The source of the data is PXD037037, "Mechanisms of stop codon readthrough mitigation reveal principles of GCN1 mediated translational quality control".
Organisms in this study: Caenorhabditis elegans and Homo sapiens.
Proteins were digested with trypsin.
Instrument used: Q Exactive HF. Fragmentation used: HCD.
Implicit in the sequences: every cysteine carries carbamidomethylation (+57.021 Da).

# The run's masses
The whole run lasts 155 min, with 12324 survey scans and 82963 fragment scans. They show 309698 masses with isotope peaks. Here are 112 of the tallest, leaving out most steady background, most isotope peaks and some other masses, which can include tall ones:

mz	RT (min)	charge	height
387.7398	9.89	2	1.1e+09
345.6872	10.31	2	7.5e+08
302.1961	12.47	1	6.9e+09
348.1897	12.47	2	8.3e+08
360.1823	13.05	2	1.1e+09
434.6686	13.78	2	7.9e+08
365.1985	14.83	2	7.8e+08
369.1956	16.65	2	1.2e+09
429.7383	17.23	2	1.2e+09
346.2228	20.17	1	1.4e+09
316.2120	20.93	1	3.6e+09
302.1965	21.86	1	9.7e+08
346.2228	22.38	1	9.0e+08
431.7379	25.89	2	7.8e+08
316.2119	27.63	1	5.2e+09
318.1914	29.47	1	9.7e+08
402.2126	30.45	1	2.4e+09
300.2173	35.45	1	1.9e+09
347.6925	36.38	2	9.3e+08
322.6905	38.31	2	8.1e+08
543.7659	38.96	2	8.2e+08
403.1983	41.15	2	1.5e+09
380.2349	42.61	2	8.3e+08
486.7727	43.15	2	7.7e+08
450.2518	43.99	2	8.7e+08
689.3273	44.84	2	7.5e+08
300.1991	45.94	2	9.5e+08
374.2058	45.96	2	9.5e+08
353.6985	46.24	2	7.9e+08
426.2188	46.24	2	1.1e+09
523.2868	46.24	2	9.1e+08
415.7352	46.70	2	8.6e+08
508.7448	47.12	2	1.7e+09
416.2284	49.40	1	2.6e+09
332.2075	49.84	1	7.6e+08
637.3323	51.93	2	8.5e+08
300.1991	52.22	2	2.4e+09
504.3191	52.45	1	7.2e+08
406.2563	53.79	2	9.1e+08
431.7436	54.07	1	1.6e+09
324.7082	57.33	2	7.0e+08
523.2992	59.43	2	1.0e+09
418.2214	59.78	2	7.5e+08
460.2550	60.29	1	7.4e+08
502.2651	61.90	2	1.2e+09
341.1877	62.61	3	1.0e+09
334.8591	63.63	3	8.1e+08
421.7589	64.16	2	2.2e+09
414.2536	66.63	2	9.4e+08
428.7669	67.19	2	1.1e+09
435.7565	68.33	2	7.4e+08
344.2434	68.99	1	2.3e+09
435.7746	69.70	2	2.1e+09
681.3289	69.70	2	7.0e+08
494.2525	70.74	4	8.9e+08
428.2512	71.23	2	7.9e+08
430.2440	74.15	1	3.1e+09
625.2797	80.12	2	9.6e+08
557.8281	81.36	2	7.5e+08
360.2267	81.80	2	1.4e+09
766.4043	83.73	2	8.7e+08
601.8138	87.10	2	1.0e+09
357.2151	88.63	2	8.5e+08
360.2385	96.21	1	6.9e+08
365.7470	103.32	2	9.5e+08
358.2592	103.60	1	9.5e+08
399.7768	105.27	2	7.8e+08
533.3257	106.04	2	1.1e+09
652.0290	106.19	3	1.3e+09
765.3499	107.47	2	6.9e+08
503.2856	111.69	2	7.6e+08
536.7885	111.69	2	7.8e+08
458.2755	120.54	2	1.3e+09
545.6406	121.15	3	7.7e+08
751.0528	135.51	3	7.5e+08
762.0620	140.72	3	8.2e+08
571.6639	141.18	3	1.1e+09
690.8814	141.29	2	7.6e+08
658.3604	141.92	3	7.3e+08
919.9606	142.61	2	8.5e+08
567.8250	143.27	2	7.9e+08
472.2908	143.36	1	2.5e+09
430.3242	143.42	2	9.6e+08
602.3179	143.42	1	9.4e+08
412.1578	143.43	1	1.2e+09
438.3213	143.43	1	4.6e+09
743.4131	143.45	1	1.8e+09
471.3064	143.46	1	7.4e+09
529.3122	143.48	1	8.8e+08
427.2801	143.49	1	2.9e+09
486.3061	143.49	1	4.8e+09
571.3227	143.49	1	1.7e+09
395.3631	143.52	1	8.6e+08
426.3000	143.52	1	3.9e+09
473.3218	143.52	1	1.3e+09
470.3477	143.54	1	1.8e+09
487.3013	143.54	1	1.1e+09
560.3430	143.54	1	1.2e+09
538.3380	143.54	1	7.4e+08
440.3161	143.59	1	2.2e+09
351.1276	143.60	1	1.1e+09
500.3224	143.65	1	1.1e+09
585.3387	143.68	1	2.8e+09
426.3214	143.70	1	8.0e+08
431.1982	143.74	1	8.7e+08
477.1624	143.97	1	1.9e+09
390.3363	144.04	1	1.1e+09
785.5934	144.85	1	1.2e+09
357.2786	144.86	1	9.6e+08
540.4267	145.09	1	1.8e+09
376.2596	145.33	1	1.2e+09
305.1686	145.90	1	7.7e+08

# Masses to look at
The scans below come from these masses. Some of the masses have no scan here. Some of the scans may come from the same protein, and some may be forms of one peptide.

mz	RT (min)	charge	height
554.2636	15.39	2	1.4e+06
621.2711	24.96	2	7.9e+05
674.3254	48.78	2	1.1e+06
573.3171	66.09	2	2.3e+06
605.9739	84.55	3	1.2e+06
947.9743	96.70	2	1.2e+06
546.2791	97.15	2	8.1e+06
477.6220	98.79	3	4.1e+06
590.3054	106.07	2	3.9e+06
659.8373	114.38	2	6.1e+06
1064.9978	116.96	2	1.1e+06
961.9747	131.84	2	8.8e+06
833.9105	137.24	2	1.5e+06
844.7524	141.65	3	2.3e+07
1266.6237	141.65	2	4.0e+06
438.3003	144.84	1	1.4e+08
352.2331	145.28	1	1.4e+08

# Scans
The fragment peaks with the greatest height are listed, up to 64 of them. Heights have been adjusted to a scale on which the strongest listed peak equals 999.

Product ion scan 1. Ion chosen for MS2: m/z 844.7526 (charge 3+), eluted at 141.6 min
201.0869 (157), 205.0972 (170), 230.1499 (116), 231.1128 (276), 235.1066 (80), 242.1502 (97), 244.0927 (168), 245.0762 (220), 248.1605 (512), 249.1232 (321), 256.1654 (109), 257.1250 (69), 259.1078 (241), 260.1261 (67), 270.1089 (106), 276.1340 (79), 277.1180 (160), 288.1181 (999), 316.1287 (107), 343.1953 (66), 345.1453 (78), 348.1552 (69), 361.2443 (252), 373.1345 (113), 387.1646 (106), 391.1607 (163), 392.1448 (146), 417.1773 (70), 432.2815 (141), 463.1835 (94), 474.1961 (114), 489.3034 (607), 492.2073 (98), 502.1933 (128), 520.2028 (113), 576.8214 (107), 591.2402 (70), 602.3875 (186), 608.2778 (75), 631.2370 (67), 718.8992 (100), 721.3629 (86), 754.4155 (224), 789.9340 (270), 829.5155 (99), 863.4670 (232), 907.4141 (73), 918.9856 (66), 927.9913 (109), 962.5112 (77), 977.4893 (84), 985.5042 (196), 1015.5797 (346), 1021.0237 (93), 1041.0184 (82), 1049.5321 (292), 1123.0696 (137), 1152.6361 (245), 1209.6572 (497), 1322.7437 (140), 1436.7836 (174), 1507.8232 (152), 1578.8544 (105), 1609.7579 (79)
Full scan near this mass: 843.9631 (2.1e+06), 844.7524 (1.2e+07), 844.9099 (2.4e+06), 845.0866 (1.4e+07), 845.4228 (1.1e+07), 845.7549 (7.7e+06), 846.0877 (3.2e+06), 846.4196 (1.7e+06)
Fragment assignments: 201.0869: internal AE, 205.0972: internal FG, 230.1499: y2-18, 242.1502: internal IGA, 244.0927: internal EN, 245.0762: internal DE, 248.1605: y2, 249.1232: internal EF-28, 257.1250: internal AAN, 259.1078: internal EF-18, 260.1261: a3, 270.1089: b3-18, 276.1340: internal FGA, 277.1180: internal EF, 288.1181: b3, 343.1953: internal GALT, 348.1552: internal AEF, 361.2443: y3, 373.1345: internal GADE, 391.1607: internal FGAD, 392.1448: internal DEF, 417.1773: b4-18, 432.2815: y4, 463.1835: internal ADEF, 474.1961: b5-18, 489.3034: y5, 492.2073: b5, 576.8214: y11(2+), 602.3875: y6, 718.8992: y14(2+), 754.4155: y15(2+), 789.9340: y16(2+), 829.5155: y8, 863.4670: y17(2+), 918.9856: y18-18(2+), 927.9913: y18(2+), 985.5042: y19(2+), 1015.5797: y10, 1021.0237: y20(2+), 1041.0184: y21-17(2+), 1049.5321: y21(2+), 1123.0696: y22(2+), 1152.6361: y11, 1209.6572: y12, 1322.7437: y13, 1436.7836: y14, 1507.8232: y15, 1578.8544: y16
Ranked matches: {"SAEFGADEFAANLGHGENLIGALTK": 0.99}

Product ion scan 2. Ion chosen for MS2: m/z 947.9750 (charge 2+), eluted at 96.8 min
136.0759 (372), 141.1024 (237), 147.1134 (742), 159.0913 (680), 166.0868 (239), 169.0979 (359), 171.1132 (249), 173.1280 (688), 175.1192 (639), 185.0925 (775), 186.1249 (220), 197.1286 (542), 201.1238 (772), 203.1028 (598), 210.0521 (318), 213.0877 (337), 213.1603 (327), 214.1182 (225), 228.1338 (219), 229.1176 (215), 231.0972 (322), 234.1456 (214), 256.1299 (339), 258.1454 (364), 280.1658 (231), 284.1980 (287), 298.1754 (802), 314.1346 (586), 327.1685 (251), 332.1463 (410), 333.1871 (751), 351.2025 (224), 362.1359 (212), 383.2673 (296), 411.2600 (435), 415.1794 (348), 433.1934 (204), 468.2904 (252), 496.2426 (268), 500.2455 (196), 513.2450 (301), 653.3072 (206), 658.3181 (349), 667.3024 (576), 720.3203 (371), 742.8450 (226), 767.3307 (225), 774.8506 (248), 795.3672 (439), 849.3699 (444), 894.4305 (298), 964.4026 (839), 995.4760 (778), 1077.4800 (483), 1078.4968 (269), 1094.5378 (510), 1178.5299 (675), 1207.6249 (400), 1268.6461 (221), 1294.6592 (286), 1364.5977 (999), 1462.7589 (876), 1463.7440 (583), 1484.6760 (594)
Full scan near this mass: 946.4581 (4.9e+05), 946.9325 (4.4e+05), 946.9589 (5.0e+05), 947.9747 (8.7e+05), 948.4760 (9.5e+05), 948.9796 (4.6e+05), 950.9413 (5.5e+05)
Fragment assignments: 136.0759: imm Y, 147.1134: y1, 185.0925: b2-18, 203.1028: b2, 256.1299: internal PAS, 258.1454: y2-18, 314.1346: b3-18, 332.1463: b3, 415.1794: b4-18, 433.1934: b4, 496.2426: y4, 667.3024: y6, 795.3672: y7, 894.4305: y8, 995.4760: y9, 1094.5378: y10, 1207.6249: y11, 1268.6461: b13-17, 1294.6592: y12, 1462.7589: y14
Ranked matches: {"TTETPASLVTVQGNYGEK": 0.99}
Probable second peptide in the scan: SLGSWGETIDESNADSAR/2 at m/z 947.93, with 175.1192: y1, 201.1238: b2, 333.1871: y3, 849.3699: y8, 964.4026: y9, 1077.4800: y10, 1178.5299: y11, 1364.5977: y13

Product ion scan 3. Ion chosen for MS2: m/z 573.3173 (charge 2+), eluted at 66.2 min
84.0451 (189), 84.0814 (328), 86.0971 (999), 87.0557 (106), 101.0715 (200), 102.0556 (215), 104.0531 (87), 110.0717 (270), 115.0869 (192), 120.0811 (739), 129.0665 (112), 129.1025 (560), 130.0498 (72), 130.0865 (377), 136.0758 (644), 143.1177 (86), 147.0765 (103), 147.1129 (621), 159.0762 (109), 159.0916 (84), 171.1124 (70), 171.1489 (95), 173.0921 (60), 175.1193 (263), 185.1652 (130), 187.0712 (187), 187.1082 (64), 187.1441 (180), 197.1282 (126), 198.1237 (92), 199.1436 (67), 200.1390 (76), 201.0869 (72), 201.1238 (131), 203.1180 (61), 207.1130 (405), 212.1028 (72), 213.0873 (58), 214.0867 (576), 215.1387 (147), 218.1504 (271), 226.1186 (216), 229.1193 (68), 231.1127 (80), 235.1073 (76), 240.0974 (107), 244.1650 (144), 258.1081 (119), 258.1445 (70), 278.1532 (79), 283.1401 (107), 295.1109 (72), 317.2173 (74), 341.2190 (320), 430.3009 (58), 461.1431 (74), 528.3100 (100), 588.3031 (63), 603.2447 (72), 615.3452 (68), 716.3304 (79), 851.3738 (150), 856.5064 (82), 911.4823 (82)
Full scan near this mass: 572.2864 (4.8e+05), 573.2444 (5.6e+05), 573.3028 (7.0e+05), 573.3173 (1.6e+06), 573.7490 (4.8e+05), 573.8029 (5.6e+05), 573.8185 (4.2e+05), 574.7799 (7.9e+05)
Fragment assignments: 84.0451: imm E-18, 84.0814: imm K-17, 86.0971: imm L/I, 101.0715: imm Q, 102.0556: imm E, 104.0531: imm M, 129.1025: y1-18, 130.0865: y1-17, 147.1129: y1, 198.1237: a2, 200.1390: y2-18, 201.1238: y2-17, 218.1504: y2, 226.1186: b2, 317.2173: y3, 430.3009: y4, 603.2447: b5, 716.3304: b6
Ranked matches: {"PQTM(+15.99)ELLVAK": 0.99}

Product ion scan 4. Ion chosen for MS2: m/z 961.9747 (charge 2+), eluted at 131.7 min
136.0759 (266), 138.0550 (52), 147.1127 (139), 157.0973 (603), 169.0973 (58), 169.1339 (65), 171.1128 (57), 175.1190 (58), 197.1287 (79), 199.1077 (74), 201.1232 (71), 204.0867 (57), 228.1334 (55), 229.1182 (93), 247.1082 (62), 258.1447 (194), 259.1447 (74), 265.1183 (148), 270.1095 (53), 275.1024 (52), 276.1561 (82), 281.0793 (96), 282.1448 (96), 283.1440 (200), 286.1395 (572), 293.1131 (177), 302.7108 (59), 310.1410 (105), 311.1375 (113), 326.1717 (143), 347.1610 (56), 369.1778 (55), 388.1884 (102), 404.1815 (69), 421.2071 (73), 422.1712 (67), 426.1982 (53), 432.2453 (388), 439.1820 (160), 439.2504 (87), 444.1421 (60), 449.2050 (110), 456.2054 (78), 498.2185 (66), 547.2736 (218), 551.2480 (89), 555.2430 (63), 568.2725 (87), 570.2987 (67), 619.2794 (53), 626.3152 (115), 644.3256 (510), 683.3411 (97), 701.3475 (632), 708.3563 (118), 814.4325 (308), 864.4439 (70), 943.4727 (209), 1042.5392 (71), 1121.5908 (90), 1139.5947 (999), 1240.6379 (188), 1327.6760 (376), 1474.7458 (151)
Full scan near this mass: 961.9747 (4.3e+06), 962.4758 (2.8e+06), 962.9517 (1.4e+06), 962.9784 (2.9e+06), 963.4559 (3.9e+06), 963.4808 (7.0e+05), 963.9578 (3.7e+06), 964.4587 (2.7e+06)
Fragment assignments: none
Ranked matches: unknown

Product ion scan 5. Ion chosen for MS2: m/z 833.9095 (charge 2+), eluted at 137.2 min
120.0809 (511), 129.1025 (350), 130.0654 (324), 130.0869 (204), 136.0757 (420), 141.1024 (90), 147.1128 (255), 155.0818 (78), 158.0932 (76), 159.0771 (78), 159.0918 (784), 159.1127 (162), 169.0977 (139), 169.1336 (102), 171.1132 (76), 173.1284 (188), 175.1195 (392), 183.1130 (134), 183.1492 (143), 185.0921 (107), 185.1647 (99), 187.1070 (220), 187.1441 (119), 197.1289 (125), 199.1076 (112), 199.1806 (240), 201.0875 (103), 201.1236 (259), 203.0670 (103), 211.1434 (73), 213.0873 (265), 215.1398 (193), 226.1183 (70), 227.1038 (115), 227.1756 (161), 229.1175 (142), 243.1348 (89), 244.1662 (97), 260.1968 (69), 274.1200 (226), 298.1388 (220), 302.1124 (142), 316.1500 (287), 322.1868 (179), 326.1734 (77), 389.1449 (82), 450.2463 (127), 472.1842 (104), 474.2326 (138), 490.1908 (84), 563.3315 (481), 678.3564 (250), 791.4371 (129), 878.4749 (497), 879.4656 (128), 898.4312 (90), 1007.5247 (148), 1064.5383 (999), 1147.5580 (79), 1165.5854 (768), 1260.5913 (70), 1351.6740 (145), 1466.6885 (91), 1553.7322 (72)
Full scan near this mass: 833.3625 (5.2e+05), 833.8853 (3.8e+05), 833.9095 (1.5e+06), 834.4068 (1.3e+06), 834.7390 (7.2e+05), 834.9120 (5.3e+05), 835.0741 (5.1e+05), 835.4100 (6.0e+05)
Fragment assignments: 120.0809: imm F, 158.0932: y1-17, 159.0771: internal TG, 159.0918: imm W, 173.1284: a2, 175.1195: y1, 183.1130: b2-18, 201.1236: b2, 203.0670: internal SD, 229.1175: internal ID, 274.1200: internal DW-28, 298.1388: b3-18, 302.1124: internal DW, 316.1500: b3, 322.1868: y2, 389.1449: internal SDW, 450.2463: y3, 490.1908: internal SDWT, 563.3315: y4, 678.3564: y5, 791.4371: y6, 878.4749: y7, 1007.5247: y8, 1064.5383: y9, 1165.5854: y10, 1351.6740: y11, 1466.6885: y12, 1553.7322: y13
Ranked matches: {"ISDWTGESIDLQFR": 0.99}

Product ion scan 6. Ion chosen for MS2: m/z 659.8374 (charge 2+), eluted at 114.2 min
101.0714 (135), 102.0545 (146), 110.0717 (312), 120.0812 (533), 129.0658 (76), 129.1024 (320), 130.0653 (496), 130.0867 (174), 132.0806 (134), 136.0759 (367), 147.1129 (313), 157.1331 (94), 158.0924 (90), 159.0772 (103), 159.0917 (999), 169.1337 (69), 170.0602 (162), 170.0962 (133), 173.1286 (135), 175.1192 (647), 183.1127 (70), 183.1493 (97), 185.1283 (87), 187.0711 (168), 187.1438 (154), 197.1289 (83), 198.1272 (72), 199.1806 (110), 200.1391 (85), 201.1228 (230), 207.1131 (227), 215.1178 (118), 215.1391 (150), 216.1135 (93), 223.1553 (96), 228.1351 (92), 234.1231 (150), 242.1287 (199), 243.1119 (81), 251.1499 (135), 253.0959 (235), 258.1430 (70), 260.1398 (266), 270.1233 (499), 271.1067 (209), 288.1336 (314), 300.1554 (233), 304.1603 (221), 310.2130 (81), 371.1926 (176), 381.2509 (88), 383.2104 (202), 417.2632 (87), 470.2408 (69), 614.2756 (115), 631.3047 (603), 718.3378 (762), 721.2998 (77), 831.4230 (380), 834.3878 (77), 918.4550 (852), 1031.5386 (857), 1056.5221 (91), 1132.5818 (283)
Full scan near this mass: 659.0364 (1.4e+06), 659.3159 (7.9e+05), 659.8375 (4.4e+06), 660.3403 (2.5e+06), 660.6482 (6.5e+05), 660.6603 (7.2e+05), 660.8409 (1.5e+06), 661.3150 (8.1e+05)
Fragment assignments: 102.0545: imm E, 158.0924: y1-17, 159.0917: imm W, 173.1286: internal LS-28, 175.1192: y1, 183.1127: internal LS-18, 187.1438: internal TL-28, 197.1289: internal TL-18, 201.1228: internal LS, 215.1391: internal TL, 260.1398: a2, 270.1233: b2-18, 288.1336: b2, 304.1603: y2, 383.2104: b3-18, 470.2408: b4-18, 614.2756: y5-17, 631.3047: y5, 718.3378: y6, 831.4230: y7, 918.4550: y8, 1031.5386: y9, 1132.5818: y10
Ranked matches: {"WTLSLSPTEER": 0.99}

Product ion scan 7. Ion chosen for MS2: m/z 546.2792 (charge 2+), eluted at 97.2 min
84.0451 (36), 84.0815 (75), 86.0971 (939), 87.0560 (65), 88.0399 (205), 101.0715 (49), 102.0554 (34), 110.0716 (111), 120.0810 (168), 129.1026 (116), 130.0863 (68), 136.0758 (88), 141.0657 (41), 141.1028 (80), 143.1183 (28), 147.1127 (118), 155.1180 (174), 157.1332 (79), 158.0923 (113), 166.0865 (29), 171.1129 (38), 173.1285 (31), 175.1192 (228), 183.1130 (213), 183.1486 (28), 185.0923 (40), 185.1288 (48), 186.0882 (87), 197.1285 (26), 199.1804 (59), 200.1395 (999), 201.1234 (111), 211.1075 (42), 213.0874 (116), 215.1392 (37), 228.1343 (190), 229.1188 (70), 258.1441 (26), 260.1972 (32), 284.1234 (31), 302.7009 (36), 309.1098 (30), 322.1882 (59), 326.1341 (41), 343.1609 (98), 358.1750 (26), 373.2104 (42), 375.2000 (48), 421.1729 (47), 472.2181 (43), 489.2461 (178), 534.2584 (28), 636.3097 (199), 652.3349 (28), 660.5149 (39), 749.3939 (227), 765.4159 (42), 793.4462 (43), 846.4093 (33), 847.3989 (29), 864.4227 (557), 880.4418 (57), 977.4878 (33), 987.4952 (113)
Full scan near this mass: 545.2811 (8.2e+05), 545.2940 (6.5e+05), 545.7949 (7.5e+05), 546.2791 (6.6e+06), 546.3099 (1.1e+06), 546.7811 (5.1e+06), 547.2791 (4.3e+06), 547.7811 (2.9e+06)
Fragment assignments: 84.0451: imm E-18, 86.0971: imm L/I, 87.0560: a1, 88.0399: imm D, 102.0554: imm E, 120.0810: imm F, 158.0923: y1-17, 175.1192: y1, 186.0882: internal NA, 200.1395: a2, 201.1234: internal ID-28, 211.1075: b2-17, 228.1343: b2, 229.1188: internal ID, 326.1341: b3-17, 343.1609: b3, 358.1750: y3-17, 375.2000: y3, 472.2181: y4-17, 489.2461: y4, 636.3097: y5, 749.3939: y6, 846.4093: y7-18, 847.3989: y7-17, 864.4227: y7
Ranked matches: {"NIDLFNAER": 0.99}

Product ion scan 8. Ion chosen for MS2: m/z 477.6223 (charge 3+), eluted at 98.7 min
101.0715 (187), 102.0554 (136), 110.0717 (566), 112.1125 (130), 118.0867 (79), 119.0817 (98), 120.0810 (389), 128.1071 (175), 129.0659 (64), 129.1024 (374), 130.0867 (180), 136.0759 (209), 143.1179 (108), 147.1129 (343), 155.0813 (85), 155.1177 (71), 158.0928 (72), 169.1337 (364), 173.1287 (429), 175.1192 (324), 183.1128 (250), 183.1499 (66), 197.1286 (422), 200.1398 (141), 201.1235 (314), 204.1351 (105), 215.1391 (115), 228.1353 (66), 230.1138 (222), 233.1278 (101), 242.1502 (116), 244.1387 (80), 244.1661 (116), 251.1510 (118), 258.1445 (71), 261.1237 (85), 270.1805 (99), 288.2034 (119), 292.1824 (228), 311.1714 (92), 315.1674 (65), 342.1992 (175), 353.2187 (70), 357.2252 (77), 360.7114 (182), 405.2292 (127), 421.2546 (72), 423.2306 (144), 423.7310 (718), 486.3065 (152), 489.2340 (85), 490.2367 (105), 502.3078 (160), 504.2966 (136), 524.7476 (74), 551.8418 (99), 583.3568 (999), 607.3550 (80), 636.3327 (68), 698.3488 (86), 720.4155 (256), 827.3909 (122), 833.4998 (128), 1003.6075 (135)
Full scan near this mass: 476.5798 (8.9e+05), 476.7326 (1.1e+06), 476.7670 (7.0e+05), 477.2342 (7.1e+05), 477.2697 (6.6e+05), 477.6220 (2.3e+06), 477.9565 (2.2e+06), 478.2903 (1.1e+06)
Fragment assignments: 101.0715: imm Q, 110.0717: imm H, 158.0928: y1-17, 173.1287: a2, 175.1192: y1, 183.1128: b2-18, 201.1235: b2, 270.1805: internal VGI, 288.2034: y2, 292.1824: y5(2+), 311.1714: b3-18, 360.7114: y6(2+), 421.2546: internal GIIH, 486.3065: y4, 502.3078: y9(2+), 551.8418: y10(2+), 583.3568: y5, 607.3550: y11-17(2+), 720.4155: y6, 833.4998: y7, 1003.6075: y9
Ranked matches: {"VTQVGIIHPPTLR": 0.99}

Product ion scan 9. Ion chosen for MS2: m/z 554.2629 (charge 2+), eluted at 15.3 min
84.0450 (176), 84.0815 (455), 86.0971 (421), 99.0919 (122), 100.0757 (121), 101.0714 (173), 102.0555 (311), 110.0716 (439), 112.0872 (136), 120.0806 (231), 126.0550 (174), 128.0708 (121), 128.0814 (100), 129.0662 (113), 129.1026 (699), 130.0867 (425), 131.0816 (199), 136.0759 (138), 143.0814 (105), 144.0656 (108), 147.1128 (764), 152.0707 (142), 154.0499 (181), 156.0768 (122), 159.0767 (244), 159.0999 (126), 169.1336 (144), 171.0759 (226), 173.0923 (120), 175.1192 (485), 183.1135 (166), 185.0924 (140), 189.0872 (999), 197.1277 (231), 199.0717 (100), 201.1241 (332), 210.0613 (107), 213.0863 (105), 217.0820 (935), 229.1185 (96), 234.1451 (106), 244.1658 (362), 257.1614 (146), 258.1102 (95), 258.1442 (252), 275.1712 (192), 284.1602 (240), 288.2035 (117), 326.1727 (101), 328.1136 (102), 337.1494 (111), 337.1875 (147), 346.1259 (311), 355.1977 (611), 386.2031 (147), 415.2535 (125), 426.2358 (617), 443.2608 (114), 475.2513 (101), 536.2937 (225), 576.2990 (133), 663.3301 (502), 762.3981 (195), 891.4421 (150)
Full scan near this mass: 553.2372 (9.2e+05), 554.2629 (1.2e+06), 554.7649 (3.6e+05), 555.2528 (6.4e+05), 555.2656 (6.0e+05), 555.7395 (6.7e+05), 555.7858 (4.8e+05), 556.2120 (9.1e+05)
Fragment assignments: 84.0450: imm E-18, 84.0815: imm K-17, 101.0714: imm Q, 102.0555: imm E, 129.1026: y1-18, 130.0867: y1-17, 147.1128: y1, 189.0872: a2, 199.0717: b2-18, 217.0820: b2, 257.1614: y2-18, 258.1442: y2-17, 275.1712: y2, 328.1136: b3-18, 346.1259: b3, 386.2031: y3-18, 475.2513: y4, 576.2990: y5, 663.3301: y6, 762.3981: y7, 891.4421: y8
Ranked matches: {"SEEVSTAEQK": 0.99}

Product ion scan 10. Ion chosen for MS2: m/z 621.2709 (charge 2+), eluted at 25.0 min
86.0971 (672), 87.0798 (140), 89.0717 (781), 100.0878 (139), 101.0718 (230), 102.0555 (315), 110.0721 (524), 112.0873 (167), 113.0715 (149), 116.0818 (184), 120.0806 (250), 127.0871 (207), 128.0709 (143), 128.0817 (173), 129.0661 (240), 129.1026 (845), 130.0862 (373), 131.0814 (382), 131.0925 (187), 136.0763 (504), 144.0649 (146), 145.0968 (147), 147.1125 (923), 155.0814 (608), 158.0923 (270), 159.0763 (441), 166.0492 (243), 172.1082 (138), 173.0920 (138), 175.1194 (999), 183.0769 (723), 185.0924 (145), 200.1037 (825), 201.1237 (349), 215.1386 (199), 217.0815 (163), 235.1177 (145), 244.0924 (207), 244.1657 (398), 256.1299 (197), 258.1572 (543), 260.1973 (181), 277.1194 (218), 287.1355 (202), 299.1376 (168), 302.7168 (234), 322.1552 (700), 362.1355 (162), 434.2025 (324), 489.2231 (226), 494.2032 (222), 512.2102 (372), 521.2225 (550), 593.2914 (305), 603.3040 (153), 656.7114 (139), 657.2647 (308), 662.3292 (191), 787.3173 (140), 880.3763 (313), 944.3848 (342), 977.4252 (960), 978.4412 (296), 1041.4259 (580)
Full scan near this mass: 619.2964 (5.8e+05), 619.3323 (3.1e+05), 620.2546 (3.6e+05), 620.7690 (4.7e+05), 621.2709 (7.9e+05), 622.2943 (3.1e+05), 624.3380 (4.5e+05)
Fragment assignments: 101.0718: imm Q, 102.0555: imm E, 112.0873: imm R-17, 136.0763: imm Y, 158.0923: y1-17, 172.1082: a2, 175.1194: y1, 183.0769: b2-17, 200.1037: b2, 256.1299: internal PGT, 258.1572: y2-64, 322.1552: y2, 489.2231: y9-64(2+), 494.2032: y4, 512.2102: y9-18(2+), 521.2225: y9(2+), 657.2647: y5, 787.3173: b8-17, 880.3763: y8-64, 944.3848: y8, 1041.4259: y9
Ranked matches: {"AQPGTEYGDM(+15.99)R isolated at M+1": 0.99}

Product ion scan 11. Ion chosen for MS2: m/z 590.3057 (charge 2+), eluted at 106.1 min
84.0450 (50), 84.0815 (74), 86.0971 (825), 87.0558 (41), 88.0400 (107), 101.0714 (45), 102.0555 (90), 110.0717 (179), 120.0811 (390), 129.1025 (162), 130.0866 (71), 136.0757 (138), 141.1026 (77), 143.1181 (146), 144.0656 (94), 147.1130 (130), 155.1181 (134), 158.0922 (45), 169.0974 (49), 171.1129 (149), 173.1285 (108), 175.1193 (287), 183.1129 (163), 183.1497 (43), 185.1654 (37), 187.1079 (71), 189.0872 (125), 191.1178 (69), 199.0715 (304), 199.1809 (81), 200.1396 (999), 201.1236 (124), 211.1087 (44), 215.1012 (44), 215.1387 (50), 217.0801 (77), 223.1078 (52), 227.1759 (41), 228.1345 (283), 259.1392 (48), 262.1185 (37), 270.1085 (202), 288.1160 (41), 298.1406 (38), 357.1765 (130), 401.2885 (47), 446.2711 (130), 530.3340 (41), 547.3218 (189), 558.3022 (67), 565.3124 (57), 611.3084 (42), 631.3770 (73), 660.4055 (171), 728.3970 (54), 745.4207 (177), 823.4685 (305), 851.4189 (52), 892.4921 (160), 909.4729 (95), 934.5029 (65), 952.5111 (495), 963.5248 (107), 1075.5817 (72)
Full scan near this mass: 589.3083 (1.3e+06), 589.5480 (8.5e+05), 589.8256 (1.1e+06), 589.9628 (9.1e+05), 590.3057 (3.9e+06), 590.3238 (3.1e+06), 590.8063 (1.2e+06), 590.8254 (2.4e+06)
Fragment assignments: 84.0450: imm E-18, 86.0971: imm L/I, 87.0558: imm N, 88.0400: a1, 102.0555: imm E, 120.0811: imm F, 158.0922: y1-17, 175.1193: y1, 189.0872: a2, 199.0715: b2-18, 217.0801: b2, 270.1085: b3-18, 288.1160: b3, 401.2885: y3, 530.3340: y4, 631.3770: y5, 728.3970: y6-17, 745.4207: y6, 892.4921: y7, 963.5248: y8
Ranked matches: {"DTAFNTELLR": 0.99}
Probable second peptide in the scan: NIEYLTGLTR/2 at m/z 590.32, with 228.1345: b2, 357.1765: b3, 446.2711: y4, 547.3218: y5, 660.4055: y6, 823.4685: y7, 952.5111: y8

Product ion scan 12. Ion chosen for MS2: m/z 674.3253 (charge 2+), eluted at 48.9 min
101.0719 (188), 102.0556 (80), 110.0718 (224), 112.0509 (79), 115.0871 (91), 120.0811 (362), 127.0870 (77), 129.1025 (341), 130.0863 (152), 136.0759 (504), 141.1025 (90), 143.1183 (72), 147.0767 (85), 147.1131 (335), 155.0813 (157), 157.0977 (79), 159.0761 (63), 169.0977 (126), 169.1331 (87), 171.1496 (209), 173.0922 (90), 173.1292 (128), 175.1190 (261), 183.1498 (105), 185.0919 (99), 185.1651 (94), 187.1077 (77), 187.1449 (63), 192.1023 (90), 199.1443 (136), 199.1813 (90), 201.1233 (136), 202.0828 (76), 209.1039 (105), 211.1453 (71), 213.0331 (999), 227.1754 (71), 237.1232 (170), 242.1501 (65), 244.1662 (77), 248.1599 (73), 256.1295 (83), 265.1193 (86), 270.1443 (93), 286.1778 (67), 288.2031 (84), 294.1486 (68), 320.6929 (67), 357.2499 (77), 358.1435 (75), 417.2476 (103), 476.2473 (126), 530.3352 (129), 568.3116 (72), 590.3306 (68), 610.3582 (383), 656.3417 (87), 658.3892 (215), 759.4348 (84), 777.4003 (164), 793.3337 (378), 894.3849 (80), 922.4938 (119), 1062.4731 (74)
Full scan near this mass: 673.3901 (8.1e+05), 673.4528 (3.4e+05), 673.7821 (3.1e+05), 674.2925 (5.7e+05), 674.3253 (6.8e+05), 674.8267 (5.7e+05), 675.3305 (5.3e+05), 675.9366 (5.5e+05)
Fragment assignments: 129.1025: y1-18, 130.0863: y1-17, 147.1131: y1, 171.1496: a2, 199.1443: b2, 286.1778: b3, 793.3337: y7, 894.3849: y8, 1062.4731: y10
Ranked matches: {"VVSPATPSGMNCK": 0.90}

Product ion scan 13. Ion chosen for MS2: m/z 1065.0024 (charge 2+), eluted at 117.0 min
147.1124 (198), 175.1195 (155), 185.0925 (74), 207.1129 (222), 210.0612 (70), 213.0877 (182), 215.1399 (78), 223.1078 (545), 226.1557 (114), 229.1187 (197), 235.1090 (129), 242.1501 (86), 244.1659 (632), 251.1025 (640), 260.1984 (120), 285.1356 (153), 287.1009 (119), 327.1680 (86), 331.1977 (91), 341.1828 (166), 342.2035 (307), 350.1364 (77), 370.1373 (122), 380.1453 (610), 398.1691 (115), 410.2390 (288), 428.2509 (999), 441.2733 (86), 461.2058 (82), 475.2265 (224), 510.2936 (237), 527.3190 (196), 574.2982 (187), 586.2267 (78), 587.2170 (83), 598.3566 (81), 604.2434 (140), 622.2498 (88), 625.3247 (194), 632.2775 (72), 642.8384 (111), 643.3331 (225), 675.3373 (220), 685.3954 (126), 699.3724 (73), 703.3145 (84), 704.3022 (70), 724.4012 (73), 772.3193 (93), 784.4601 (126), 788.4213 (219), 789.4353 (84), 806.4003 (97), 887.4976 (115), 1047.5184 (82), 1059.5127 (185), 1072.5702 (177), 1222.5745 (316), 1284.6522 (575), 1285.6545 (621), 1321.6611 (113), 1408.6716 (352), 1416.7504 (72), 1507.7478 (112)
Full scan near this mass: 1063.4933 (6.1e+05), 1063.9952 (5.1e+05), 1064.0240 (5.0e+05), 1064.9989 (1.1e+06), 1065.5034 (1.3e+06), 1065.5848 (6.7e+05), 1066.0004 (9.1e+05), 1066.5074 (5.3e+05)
Fragment assignments: 147.1124: y1, 207.1129: a2, 226.1557: y2-18, 235.1090: b2, 244.1659: y2, 287.1009: internal DGN, 331.1977: y3, 350.1364: b3, 410.2390: y4-18, 428.2509: y4, 510.2936: y5-17, 527.3190: y5, 598.3566: y6, 604.2434: b6-18, 622.2498: b6, 685.3954: y7, 703.3145: b7-18, 704.3022: b7-17, 784.4601: y8, 1059.5127: y10, 1222.5745: y11, 1321.6611: y12, 1408.6716: y13, 1507.7478: y14
Ranked matches: {"SFDGNTVSVYCDVSAVPSPK": 0.99}

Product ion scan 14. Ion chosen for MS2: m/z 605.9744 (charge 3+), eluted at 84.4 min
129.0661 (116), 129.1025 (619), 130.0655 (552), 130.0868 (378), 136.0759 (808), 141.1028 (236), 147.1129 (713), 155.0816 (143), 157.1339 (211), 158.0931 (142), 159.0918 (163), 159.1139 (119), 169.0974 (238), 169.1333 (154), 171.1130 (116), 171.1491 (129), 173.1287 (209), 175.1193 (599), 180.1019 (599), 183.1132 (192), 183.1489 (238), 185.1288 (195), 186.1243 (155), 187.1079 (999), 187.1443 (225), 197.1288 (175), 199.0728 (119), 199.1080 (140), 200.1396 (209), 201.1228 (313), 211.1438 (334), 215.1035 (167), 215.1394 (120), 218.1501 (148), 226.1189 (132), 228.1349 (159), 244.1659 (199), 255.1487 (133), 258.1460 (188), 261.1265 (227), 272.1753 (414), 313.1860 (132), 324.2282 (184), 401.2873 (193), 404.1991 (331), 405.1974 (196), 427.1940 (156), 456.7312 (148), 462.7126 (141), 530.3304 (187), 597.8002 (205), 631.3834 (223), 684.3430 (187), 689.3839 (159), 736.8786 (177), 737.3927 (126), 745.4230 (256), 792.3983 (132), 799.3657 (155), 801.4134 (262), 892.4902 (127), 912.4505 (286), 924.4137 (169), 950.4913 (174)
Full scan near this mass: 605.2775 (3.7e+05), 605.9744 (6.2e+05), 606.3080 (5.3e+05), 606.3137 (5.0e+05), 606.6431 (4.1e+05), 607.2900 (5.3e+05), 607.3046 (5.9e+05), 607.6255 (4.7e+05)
Against scan 11, the neutral mass is about 636.30 Da heavier. Shared peaks include that scan's y1, y3, y4, y5, y6 and y7. Moved by the same mass: scan 11's b3 to 924.4137 (b8 here).
Fragment assignments: 158.0931: y1-17, 175.1193: y1, 187.1079: a2, 215.1035: b2, 401.2873: y3, 427.1940: b7(2+), 462.7126: b8(2+), 530.3304: y4, 631.3834: y5, 736.8786: y12(2+), 745.4230: y6, 792.3983: y13-18(2+), 801.4134: y13(2+), 892.4902: y7, 924.4137: b8
Ranked matches: {"DVEHRDTAFNTELLR": 0.99}

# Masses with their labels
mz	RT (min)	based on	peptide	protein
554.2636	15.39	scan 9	SEEVSTAEQK	tim-1
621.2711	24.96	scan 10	AQPGTEYGDM(+15.99)R isolated at M+1	itx-1
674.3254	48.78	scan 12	VVSPATPSGMNCK	ncam-1
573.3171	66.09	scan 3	PQTM(+15.99)ELLVAK	ncam-1
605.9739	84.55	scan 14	DVEHRDTAFNTELLR	exl-1
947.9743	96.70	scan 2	TTETPASLVTVQGNYGEK	itx-1
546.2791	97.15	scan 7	NIDLFNAER	itx-1
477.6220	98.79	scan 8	VTQVGIIHPPTLR	ncam-1
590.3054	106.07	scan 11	DTAFNTELLR	exl-1
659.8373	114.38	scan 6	WTLSLSPTEER	ncam-1
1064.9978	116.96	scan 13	SFDGNTVSVYCDVSAVPSPK	ncam-1
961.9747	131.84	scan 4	not assigned	-
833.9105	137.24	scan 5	ISDWTGESIDLQFR	itx-1
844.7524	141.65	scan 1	SAEFGADEFAANLGHGENLIGALTK	fce-1
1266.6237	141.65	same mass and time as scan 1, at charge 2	SAEFGADEFAANLGHGENLIGALTK	fce-1
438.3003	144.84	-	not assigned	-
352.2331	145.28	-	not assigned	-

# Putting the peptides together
- Scans 2, 5, 7 and 10: 4 peptides of InTestinal NeureXin-like (itx-1, O45000). These scans cover residues 716-747, 977-987 and 1324-1332 of its 1645 residues.
- Scans 3, 6, 8, 12 and 13: 5 peptides of NCAM (Neural cell adhesion molecule) homolog (ncam-1, Q8MQ86). These scans cover residues 47-57, 496-508, 517-536, 598-610 and 634-643 of its 955 residues.
- Scans 11 and 14: 2 peptides of Chloride intracellular channel exl-1 (exl-1, O45405). These scans cover residues 118-132 of its 238 residues.